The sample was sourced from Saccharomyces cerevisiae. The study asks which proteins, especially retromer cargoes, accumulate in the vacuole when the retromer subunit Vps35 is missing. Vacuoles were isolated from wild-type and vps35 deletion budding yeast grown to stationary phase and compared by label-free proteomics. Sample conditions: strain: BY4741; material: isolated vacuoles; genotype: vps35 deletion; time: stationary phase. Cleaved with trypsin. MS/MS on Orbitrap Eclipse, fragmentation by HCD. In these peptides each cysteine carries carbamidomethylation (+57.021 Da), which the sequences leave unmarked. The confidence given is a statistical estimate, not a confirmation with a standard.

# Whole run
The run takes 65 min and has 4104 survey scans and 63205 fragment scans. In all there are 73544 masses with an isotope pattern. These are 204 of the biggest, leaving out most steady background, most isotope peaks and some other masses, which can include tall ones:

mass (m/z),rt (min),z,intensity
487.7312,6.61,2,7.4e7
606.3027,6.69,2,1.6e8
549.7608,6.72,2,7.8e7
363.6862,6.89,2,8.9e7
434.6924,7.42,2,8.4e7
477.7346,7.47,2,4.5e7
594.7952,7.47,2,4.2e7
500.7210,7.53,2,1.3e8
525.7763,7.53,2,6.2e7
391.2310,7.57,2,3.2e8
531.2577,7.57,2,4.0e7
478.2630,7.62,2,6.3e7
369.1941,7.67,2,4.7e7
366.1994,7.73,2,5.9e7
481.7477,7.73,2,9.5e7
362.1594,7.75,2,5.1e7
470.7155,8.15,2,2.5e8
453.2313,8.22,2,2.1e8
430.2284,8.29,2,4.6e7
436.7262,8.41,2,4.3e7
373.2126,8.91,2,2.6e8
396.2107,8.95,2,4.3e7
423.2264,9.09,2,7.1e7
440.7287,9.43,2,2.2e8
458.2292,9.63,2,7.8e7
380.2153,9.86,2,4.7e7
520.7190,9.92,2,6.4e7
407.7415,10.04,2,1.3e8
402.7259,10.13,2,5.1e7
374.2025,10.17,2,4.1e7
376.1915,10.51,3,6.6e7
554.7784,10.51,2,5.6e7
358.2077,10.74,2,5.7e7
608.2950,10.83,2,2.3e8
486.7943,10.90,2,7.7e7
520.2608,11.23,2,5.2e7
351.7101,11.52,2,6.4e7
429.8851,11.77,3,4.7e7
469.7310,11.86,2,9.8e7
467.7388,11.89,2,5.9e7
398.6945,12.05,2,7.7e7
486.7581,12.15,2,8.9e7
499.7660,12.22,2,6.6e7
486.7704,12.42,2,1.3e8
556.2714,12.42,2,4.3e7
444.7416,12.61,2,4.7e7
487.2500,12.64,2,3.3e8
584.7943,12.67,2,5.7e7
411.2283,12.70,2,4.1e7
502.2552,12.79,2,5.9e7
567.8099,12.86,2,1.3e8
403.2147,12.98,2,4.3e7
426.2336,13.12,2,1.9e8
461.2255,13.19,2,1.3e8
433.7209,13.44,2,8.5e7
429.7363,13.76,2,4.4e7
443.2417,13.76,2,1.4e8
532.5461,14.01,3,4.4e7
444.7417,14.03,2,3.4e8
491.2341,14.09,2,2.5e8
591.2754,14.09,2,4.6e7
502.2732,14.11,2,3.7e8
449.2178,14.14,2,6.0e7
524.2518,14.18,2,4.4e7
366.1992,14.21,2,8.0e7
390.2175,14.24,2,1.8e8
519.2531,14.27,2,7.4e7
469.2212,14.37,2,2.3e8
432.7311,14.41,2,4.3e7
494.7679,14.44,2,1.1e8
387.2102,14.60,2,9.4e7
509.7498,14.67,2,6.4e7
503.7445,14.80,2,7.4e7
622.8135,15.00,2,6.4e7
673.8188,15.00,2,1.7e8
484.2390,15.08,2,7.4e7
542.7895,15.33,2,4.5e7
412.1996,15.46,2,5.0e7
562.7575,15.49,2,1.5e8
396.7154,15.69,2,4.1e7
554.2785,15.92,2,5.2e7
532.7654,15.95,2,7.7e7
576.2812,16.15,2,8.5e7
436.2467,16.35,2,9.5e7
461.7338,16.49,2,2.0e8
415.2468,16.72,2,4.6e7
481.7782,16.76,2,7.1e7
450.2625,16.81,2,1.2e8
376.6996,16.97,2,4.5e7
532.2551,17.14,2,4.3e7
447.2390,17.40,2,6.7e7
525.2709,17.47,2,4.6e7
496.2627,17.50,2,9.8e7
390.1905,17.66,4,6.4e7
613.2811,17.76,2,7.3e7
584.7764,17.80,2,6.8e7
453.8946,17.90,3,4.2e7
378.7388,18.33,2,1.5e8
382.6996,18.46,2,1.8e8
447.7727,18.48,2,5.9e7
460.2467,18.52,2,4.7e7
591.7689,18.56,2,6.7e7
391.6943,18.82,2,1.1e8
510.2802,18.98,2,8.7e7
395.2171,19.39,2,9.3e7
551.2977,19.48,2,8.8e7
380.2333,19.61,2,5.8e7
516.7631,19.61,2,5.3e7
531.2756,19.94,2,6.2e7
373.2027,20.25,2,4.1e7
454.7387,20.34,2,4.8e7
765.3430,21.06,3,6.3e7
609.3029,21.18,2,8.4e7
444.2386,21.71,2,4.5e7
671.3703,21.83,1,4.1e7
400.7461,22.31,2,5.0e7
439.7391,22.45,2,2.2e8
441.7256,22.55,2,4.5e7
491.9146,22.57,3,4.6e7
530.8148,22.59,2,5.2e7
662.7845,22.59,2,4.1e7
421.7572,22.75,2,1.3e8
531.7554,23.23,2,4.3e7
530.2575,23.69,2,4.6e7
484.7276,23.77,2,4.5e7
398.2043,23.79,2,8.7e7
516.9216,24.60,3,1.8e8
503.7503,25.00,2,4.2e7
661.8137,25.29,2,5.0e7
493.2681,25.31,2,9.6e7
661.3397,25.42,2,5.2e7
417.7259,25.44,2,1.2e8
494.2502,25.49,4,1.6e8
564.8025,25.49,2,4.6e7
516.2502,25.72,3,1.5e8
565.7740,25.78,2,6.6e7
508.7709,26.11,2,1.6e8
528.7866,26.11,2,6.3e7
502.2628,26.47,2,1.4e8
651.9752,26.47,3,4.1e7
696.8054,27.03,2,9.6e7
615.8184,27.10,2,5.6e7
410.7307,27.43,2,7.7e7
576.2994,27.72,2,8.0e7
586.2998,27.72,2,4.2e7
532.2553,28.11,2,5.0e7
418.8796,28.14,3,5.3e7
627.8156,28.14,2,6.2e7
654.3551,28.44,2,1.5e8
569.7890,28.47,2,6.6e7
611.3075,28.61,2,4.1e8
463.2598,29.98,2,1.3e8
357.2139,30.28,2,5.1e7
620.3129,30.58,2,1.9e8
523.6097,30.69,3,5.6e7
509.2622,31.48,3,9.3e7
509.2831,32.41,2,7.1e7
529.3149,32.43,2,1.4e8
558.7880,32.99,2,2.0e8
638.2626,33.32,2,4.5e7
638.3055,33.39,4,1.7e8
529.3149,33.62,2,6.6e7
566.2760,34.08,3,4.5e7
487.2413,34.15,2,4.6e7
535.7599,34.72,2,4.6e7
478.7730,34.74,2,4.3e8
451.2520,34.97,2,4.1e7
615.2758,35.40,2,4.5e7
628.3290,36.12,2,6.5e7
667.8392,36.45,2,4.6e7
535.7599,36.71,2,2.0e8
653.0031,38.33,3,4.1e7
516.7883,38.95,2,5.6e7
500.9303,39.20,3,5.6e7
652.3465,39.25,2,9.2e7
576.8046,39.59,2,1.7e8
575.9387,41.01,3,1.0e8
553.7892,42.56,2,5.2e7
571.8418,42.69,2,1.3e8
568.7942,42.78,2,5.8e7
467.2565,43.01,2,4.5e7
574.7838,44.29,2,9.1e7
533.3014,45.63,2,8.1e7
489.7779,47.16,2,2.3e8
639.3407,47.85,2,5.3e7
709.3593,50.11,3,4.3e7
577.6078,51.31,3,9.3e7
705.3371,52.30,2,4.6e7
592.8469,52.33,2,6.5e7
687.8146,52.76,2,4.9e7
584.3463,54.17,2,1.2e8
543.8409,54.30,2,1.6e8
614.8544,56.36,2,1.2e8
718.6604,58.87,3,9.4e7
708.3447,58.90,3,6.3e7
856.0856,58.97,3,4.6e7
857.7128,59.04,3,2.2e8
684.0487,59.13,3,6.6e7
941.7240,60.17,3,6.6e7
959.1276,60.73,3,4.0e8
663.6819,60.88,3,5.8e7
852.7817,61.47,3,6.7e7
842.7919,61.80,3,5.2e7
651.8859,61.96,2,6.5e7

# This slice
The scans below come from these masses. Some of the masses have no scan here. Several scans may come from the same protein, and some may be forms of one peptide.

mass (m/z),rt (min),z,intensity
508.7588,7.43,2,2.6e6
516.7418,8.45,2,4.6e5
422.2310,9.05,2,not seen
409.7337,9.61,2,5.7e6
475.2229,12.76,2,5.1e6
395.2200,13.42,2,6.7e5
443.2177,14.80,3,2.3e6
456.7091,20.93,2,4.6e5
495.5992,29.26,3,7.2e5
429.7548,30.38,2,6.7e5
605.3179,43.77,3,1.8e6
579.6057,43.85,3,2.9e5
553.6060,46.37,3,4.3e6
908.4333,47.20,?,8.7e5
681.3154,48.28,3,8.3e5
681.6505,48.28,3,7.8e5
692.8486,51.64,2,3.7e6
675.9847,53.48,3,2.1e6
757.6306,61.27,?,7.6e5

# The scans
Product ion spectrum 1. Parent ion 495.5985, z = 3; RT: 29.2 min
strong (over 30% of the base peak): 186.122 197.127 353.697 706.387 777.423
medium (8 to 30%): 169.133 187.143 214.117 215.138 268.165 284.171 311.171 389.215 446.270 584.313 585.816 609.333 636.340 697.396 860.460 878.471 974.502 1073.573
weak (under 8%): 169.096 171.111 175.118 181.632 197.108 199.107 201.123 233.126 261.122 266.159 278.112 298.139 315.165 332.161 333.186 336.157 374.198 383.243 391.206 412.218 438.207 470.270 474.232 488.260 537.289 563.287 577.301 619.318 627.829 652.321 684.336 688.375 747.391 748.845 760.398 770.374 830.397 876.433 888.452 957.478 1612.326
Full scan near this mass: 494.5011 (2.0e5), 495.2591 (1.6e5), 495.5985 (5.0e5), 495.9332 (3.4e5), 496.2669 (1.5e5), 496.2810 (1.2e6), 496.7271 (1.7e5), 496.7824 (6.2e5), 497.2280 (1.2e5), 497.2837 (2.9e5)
Best match: NVTPVNYLNSVHK - 0.99
Protein: Autophagy-related protein 21 (ATG21, Q02887)
Ion assignments: a2 (186.12); y8 (974.50); y10^2+ (585.82); y11^2+ (636.34); y5 (584.31); y2 (284.17); y6 (697.40); y7 (860.46); b2 (214.12); y9 (1073.57); int. PVN (311.17); y4 (470.27); b3 (315.17); y8-17 (957.48); y2-18 (266.16); y11-17^2+ (627.83); int. PVNY (474.23); b7-18 (770.37); b4 (412.22); b3-17 (298.14); y9^2+ (537.29); y10-17^2+ (577.30); int. NSVH (438.21); y3 (383.24)

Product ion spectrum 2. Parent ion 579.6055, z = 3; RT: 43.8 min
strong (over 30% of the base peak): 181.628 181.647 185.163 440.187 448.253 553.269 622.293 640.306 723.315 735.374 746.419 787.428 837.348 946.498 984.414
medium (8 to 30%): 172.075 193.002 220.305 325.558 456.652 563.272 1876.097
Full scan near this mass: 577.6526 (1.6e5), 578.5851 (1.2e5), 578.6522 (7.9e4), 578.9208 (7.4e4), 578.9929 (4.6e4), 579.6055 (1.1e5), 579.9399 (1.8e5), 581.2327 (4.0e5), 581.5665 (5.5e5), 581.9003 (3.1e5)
Best match: SSHQISIFNCDPFGK - 0.99
Protein: Autophagy-related protein 21 (ATG21, Q02887)
Ion assignments: y4 (448.25); b6-18 (622.29); y6 (723.32); b6 (640.31); y7 (837.35); b4 (440.19); b5 (553.27); b7-18 (735.37); y8 (984.41); y5 (563.27)

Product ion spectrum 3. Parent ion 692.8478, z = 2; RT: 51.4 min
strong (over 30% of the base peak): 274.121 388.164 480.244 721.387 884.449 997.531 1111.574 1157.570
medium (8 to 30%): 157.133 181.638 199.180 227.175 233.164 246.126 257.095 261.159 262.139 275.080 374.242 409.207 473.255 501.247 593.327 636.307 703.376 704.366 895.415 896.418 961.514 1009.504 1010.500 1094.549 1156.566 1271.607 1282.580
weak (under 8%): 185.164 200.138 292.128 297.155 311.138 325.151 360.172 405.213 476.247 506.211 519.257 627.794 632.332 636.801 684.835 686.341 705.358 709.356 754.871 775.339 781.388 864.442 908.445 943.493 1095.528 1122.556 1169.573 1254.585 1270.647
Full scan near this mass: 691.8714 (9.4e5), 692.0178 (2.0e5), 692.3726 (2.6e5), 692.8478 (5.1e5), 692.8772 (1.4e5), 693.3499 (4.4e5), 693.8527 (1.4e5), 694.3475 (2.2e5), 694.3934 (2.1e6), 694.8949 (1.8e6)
Best match: LCNLYQLAFDK - 0.99
Protein: Autophagy-related protein 21 (ATG21, Q02887)
Ion assignments: y9 (1111.57); y7 (884.45); b2 (274.12); b3 (388.16); y8 (997.53); y6 (721.39); y4 (480.24); y3 (409.21); y5 (593.33); y2 (262.14); int. CN (275.08); a2 (246.13); y10 (1271.61); y6-17 (704.37); y9-17 (1094.55); y10^2+ (636.31); a4 (473.26); y6-18 (703.38); b4 (501.25); y10-17^2+ (627.79); int. LYQ (405.21); int. NLYQ (519.26); y10-17 (1254.59); b6-17 (775.34); int. YQ (292.13); a3 (360.17); int. YQLA (476.25)

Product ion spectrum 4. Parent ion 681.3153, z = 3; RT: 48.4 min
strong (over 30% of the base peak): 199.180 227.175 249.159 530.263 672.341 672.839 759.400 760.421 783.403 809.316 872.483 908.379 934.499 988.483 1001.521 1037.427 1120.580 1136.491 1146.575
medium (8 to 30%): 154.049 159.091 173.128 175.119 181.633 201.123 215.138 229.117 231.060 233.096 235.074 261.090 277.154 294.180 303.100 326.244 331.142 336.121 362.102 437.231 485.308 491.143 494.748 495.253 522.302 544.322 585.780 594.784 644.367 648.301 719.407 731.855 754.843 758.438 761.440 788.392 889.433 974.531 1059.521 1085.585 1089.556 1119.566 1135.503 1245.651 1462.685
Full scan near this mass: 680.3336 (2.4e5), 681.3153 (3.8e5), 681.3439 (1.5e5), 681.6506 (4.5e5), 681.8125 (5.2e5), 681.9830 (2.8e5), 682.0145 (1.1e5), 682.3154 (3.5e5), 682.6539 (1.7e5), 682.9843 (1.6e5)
Best match: SM[+15.9949]TMIGCVGDTDTIHLFK - 0.98
Protein: Autophagy-related protein 21 (ATG21, Q02887)
Ion assignments: y10 (1146.58); y4 (544.32); b2 (235.07); y8 (974.53); y13^2+ (731.86); y11 (1245.65); y14^2+ (788.39); b3 (336.12); y2 (294.18); y13 (1462.69); y2-17 (277.15); y9 (1089.56)

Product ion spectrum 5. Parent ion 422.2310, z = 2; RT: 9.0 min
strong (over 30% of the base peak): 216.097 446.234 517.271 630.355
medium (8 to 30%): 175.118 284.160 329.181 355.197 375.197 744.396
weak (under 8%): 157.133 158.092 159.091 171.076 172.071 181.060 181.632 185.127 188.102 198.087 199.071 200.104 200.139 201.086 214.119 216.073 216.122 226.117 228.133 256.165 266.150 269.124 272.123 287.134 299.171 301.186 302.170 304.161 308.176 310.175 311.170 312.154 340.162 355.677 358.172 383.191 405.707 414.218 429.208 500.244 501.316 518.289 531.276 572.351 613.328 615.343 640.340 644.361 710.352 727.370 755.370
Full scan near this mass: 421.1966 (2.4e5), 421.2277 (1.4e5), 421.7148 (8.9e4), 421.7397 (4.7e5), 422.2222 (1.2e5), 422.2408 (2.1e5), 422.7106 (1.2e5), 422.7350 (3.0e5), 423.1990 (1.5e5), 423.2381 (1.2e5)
Best match: not identified
Seems to contain ions of: TNLAAAER [z=2] - y1 (175.12); b2 (216.10); y2 (304.16); b3 (329.18); y3 (375.20); y4 (446.23); y5 (517.27); y6 (630.36); y7 (744.40)

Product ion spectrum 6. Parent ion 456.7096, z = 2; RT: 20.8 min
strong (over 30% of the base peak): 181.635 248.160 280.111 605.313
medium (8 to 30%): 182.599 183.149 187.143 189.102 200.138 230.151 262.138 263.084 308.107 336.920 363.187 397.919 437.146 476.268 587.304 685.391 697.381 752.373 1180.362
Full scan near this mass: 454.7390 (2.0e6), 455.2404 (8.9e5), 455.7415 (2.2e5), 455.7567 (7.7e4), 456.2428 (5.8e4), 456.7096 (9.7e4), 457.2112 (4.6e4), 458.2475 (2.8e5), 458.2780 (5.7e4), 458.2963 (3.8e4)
Best match: CFEIDTK - 0.99
Protein: Autophagy-related protein 21 (ATG21, Q02887)
Ion assignments: y2 (248.16); a2 (280.11); y5 (605.31); y3 (363.19); y6 (752.37); y2-18 (230.15); b3 (437.15); y4 (476.27); y5-18 (587.30); b2 (308.11)

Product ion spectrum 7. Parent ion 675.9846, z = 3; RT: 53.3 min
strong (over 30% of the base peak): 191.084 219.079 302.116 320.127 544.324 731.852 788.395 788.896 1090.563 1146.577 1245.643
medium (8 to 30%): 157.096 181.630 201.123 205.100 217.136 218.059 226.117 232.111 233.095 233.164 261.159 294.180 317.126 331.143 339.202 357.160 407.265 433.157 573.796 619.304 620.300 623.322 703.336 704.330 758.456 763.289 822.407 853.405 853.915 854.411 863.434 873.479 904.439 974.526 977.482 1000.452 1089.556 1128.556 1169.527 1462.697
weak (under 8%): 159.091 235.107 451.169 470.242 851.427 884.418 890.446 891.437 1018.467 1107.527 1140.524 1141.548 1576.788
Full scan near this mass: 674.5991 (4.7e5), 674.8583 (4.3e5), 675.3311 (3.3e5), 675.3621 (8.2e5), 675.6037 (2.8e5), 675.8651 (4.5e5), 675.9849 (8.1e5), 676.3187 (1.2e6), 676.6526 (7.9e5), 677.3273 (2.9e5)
Compared with scan 4, the neutral mass is about 15.99 Da lighter. Shared peaks include scan 4's y4, y8, y9, y10, y11, y13, y13^2+ and y14^2+. Moved by the same mass: that scan's b2 to 219.08, b3 to 320.13.
Best match: SMTMIGCVGDTDTIHLFK - 0.99
Protein: Autophagy-related protein 21 (ATG21, Q02887)
Ion assignments: y10 (1146.58); a2 (191.08); y13^2+ (731.85); y11 (1245.64); b3 (320.13); y14^2+ M+1 (788.90); y14^2+ (788.40); y4 (544.32); b2 (219.08); b3-18 (302.12); int. MT (233.10); y8 (974.53); int. GC (218.06); y13 (1462.70); int. MT-28 (205.10); y11^2+ (623.32); y9 (1089.56); int. LF (261.16); int. LF-28 (233.16); y2 (294.18); y15^2+ M+1 (854.41); b4-18 (433.16); int. IGC (331.14); y7 (873.48); y3 (407.27); y12^2+ (703.34); y16^2+ (904.44); int. VG (157.10); y15^2+ (853.92); y6 (758.46); y10^2+ (573.80); b7-18 (763.29); y10-18 (1128.56); int. GCV (317.13); b4 (451.17)

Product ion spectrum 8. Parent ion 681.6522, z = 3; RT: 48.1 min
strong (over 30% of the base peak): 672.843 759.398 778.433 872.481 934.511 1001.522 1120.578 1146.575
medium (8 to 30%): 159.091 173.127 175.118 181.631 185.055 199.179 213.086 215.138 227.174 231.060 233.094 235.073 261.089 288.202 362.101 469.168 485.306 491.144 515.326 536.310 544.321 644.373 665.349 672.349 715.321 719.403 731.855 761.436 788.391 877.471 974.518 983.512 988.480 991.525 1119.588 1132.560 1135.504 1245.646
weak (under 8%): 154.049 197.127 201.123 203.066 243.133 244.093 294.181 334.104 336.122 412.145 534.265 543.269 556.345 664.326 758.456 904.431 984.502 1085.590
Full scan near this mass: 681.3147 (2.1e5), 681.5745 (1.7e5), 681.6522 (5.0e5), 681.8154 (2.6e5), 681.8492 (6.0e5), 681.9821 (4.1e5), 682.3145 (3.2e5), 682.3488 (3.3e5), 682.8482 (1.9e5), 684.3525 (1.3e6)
Best match: SM[+15.9949]TMIGCVGDTDTIHLFK isolated at M+1 - 0.90
Protein: Autophagy-related protein 21 (ATG21, Q02887)
Ion assignments: y10 (1146.58); y14^2+ (788.39); y11 (1245.65); y4 (544.32); b2 (235.07); y13^2+ (731.86); y8 (974.52); y2 (294.18); b3 (336.12); y6 (758.46); y16^2+ (904.43)

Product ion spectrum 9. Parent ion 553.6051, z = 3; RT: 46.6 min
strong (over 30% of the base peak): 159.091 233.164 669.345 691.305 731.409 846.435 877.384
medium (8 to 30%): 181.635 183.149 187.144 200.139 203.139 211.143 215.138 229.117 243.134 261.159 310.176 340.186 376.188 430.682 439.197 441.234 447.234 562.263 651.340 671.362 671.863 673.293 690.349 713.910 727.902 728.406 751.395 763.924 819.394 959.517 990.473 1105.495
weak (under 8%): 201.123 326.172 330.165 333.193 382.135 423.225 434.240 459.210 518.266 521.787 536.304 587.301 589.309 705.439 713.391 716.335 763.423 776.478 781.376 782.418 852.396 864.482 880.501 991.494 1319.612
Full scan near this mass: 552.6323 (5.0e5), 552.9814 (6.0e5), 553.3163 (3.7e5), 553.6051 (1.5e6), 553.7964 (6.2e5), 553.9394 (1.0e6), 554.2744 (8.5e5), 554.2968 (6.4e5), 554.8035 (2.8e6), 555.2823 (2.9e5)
Best match: PLETIDLWEDHYK - 0.99
Protein: Autophagy-related protein 21 (ATG21, Q02887)
Ion assignments: y6 (877.38); immonium W (159.09); y5 (691.31); b6 (669.35); a2 (183.15); y8 (1105.50); y4 (562.26); b4 (441.23); b2 (211.14); b3 (340.19); y3 (447.23); y7 (990.47); y6-17^2+ (430.68); y5-18 (673.29); b6-18 (651.34); y6^2+ (439.20); y2 (310.18); b4-18 (423.23); b5-18 (536.30); int. ETID (459.21); int. EDH (382.14); int. TID (330.17); y12^2+ (781.38)

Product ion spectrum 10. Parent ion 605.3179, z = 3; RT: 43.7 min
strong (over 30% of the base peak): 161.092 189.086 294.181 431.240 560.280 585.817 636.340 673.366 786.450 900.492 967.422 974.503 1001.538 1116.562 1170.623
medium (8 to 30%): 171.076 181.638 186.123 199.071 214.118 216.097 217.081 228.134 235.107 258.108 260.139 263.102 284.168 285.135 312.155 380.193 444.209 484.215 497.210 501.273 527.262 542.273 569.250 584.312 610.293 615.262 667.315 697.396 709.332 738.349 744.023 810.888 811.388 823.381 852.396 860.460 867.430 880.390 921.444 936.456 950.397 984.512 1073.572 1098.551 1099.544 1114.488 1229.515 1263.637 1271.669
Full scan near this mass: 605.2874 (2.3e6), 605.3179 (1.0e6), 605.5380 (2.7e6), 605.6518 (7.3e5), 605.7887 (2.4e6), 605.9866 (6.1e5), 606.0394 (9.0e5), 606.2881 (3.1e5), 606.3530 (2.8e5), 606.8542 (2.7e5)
Against scan 1, this peptide measures about 329.16 Da heavier. The peaks in common include that scan's y2, y5, y6, y7, y8, y9, y10^2+ and y11^2+.
Best match: DTLNVTPVNYLNSVHK - 0.99
Protein: Autophagy-related protein 21 (ATG21, Q02887)
Ion assignments: a2 (189.09); y10 (1170.62); y10^2+ (585.82); y11^2+ (636.34); y8 (974.50); b2 (217.08); b3-18 (312.16); b10-18 (1099.54); y6 (697.40); y5 (584.31); y7 (860.46); y2 (284.17); b2-18 (199.07); y11 (1271.67); y9 (1073.57); b4 (444.21)

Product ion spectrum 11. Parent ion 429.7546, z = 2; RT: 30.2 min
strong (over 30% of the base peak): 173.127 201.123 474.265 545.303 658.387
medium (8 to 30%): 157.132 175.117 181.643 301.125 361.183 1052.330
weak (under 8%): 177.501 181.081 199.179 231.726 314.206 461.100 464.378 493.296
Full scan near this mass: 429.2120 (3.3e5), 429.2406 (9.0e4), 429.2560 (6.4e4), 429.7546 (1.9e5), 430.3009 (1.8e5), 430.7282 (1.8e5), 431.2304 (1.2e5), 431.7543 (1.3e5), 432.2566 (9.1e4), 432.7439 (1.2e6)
Best match: SLIAIADR - 0.99
Protein: Autophagy-related protein 21 (ATG21, Q02887)
Ion assignments: y5 (545.30); a2 (173.13); y6 (658.39); b2 (201.12); y4 (474.27); y1 (175.12); y3 (361.18); b3 (314.21)

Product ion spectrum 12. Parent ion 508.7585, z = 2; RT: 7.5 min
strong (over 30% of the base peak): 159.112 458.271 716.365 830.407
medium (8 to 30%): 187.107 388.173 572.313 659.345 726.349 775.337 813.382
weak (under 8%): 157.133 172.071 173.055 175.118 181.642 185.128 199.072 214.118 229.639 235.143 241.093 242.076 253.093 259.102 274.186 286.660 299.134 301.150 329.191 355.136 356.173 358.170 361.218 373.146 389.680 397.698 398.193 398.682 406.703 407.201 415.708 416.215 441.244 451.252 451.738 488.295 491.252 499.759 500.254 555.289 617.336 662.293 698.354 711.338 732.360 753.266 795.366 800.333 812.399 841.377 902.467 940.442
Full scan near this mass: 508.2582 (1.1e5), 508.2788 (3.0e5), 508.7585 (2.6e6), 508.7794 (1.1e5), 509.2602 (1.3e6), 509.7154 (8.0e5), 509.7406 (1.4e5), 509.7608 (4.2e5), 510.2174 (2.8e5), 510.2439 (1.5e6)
Best match: SVNGSNPSVR - 0.99
Protein: Autophagy-related protein 21 (ATG21, Q02887)
Ion assignments: y8 (830.41); a2 (159.11); y7 (716.37); y4 (458.27); y8-17 (813.38); b2 (187.11); y5 (572.31); y6 (659.35); y1 (175.12); y8-18 (812.40); int. NG (172.07); y8-18^2+ (406.70); y8^2+ (415.71); b3 (301.15); y4-17 (441.24); int. NGS (259.10); y3 (361.22); int. NGS-18 (241.09); int. NGSN (373.15); b4 (358.17); y7-18 (698.35); int. VN (214.12); int. SNP (299.13); y5-17 (555.29); y5^2+ (286.66); y2 (274.19)

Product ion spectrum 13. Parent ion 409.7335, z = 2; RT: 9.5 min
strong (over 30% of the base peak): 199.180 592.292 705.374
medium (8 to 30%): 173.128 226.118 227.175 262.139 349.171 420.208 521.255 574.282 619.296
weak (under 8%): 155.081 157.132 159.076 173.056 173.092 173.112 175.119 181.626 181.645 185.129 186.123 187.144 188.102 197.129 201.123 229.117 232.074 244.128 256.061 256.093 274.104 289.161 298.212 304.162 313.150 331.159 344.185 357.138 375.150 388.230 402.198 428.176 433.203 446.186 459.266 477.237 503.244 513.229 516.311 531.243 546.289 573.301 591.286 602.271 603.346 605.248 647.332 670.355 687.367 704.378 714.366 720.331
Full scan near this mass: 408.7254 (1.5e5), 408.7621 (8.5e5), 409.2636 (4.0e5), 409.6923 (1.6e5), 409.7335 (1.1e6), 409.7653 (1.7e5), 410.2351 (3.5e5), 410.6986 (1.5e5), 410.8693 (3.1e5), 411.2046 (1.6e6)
Best match: LLATASDK - 0.99
Protein: Autophagy-related protein 21 (ATG21, Q02887)
Ion assignments: y6 (592.29); a2 (199.18); y7 (705.37); y5 (521.26); y3 (349.17); b2 (227.18); y4 (420.21); y6-18 (574.28); y2 (262.14); y3-18 (331.16); int. AT (173.09); y5-18 (503.24); y7-18 (687.37); y4-18 (402.20); y2-18 (244.13); int. TASD (375.15); int. ASD-18 (256.09); int. ASD (274.10); y7-18^2+ (344.19); b3 (298.21); int. AT-18 (155.08); int. AS (159.08); int. LA-28 (157.13); int. LA (185.13)

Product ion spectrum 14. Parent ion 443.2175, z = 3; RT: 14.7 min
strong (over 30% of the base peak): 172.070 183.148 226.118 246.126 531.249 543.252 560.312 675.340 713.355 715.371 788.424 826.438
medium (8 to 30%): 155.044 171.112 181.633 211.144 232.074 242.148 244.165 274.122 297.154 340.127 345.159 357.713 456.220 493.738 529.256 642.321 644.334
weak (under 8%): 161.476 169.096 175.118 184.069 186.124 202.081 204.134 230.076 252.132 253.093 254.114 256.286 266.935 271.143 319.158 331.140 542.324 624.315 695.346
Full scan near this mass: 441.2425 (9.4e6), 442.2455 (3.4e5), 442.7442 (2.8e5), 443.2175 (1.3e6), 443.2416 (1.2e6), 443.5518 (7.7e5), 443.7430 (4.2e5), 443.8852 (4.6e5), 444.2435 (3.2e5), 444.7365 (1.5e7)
Best match: GNVACLAVSHDGK - 0.99
Protein: Autophagy-related protein 21 (ATG21, Q02887)
Ion assignments: y7 (713.36); b2 (172.07); y5 (543.25); y8 (826.44); y6 (642.32); int. ACL (345.16); b2-17 (155.04); y10^2+ (529.26); y9^2+ (493.74); y4 (456.22); int. SHD (340.13); y2-18 (186.12); y3 (319.16); y2 (204.13); b3-17 (254.11); y7-18 (695.35); y6-18 (624.32); b3 (271.14); int. VAC (331.14)
Probably mixed in: AVALGSPDR [z=2] - b2 (171.11); y1 (175.12); b3 (242.15); y5 (531.25); y6 (644.33); y7 (715.37)

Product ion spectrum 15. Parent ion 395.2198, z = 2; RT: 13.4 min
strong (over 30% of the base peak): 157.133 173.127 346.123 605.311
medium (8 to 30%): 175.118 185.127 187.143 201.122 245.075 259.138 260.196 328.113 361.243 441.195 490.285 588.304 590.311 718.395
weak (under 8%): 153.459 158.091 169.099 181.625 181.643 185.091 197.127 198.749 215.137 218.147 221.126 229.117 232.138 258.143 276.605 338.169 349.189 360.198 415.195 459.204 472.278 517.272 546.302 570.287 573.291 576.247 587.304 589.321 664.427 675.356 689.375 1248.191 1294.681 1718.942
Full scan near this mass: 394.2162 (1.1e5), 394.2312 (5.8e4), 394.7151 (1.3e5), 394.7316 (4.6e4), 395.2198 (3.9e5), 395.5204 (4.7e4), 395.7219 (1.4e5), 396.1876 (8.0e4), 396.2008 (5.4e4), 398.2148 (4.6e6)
Best match: ALDETIK - 0.99
Protein: DASH complex subunit DAD3 (DAD3, P69850)
Ion assignments: y5 (605.31); a2 (157.13); int. DET (346.12); int. DET-18 (328.11); y2 (260.20); y6 (718.40); y4 (490.29); y3 (361.24); int. DE (245.08); b2 (185.13); int. TI-28 (187.14); int. LD-28 (201.12); int. TI (215.14); int. LDET (459.20); y4-18 (472.28); y5-18 (587.30); int. TI-18 (197.13); int. LD (229.12)

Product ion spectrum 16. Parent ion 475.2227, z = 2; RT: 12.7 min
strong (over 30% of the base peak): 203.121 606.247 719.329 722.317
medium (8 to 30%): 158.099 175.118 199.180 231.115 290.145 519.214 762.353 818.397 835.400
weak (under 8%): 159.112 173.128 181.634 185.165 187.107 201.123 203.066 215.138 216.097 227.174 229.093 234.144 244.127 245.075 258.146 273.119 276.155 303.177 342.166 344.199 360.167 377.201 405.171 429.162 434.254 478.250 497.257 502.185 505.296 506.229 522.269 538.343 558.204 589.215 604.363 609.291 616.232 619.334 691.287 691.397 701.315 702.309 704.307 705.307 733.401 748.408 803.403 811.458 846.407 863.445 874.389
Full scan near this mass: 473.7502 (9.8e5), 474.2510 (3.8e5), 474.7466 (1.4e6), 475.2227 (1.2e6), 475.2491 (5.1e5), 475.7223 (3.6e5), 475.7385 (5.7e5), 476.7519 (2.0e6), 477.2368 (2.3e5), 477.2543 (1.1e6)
Best match: MVLSNDDR - 0.99
Protein: Autophagy-related protein 21 (ATG21, Q02887)
Ion assignments: y6 (719.33); a2 (203.12); y5 (606.25); b2 (231.12); y2 (290.15); y7 (818.40); y1 (175.12); y4 (519.21); y6-18 (701.32); y6-17 (702.31); int. LS (201.12); int. LS-28 (173.13); b3 (344.20); y2-17 (273.12); y4-17 (502.19); y3 (405.17); y6^2+ (360.17); y5-17 (589.22)
Probably mixed in: LLDETTEK [z=2] - b2 (227.17); y2 (276.16); y3 (377.20); y4 (478.25); y6 (722.32); y7 (835.40)

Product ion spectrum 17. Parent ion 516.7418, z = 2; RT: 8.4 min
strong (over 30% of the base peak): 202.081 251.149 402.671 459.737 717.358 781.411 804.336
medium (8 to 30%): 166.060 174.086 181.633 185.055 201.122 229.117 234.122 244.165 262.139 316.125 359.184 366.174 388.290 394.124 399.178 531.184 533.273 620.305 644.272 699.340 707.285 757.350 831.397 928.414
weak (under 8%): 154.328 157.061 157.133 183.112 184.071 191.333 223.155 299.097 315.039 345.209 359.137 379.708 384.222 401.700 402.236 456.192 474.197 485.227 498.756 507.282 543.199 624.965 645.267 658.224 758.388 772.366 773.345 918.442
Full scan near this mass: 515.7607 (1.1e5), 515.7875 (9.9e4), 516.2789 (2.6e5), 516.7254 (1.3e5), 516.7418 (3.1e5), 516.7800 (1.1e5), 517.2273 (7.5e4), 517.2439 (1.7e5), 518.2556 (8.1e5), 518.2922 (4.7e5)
Best match: NSNPSMGTPK - 0.99
Protein: Autophagy-related protein 21 (ATG21, Q02887)
Ion assignments: y7 (717.36); b2 (202.08); y8 (831.40); y2 (244.17); y7^2+ (359.18); b3 (316.13); y6 (620.31); y7-18 (699.34); a2 (174.09); y5 (533.27); b2-17 (185.06); y4 (402.24); int. PSMGT (474.20); b3-17 (299.10); y4-18 (384.22); b2-18 (184.07); y3 (345.21)

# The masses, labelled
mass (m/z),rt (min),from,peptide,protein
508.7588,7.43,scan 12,SVNGSNPSVR,ATG21
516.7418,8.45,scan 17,NSNPSMGTPK,ATG21
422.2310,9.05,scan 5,unassigned,-
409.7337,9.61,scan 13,LLATASDK,ATG21
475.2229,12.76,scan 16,MVLSNDDR,ATG21
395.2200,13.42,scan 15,ALDETIK,DAD3
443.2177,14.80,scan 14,GNVACLAVSHDGK,ATG21
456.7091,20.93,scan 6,CFEIDTK,ATG21
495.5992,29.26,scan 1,NVTPVNYLNSVHK,ATG21
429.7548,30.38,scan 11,SLIAIADR,ATG21
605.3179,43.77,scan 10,DTLNVTPVNYLNSVHK,ATG21
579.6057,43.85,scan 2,SSHQISIFNCDPFGK,ATG21
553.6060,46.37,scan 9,PLETIDLWEDHYK,ATG21
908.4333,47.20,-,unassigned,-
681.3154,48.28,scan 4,SM[+15.9949]TMIGCVGDTDTIHLFK,ATG21
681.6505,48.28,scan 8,SM[+15.9949]TMIGCVGDTDTIHLFK isolated at M+1,ATG21
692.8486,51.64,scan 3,LCNLYQLAFDK,ATG21
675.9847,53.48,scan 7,SMTMIGCVGDTDTIHLFK,ATG21
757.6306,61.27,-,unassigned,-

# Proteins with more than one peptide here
- Scans 1, 2, 3, 4, 6, 7, 8, 9, 10, 11, 12, 13, 14, 16 and 17: 13 peptides of Autophagy-related protein 21 (ATG21, Q02887). These scans cover residues 18-39, 107-114, 173-185, 223-232, 246-253, 281-317, 348-376 and 404-413 of its 496 residues.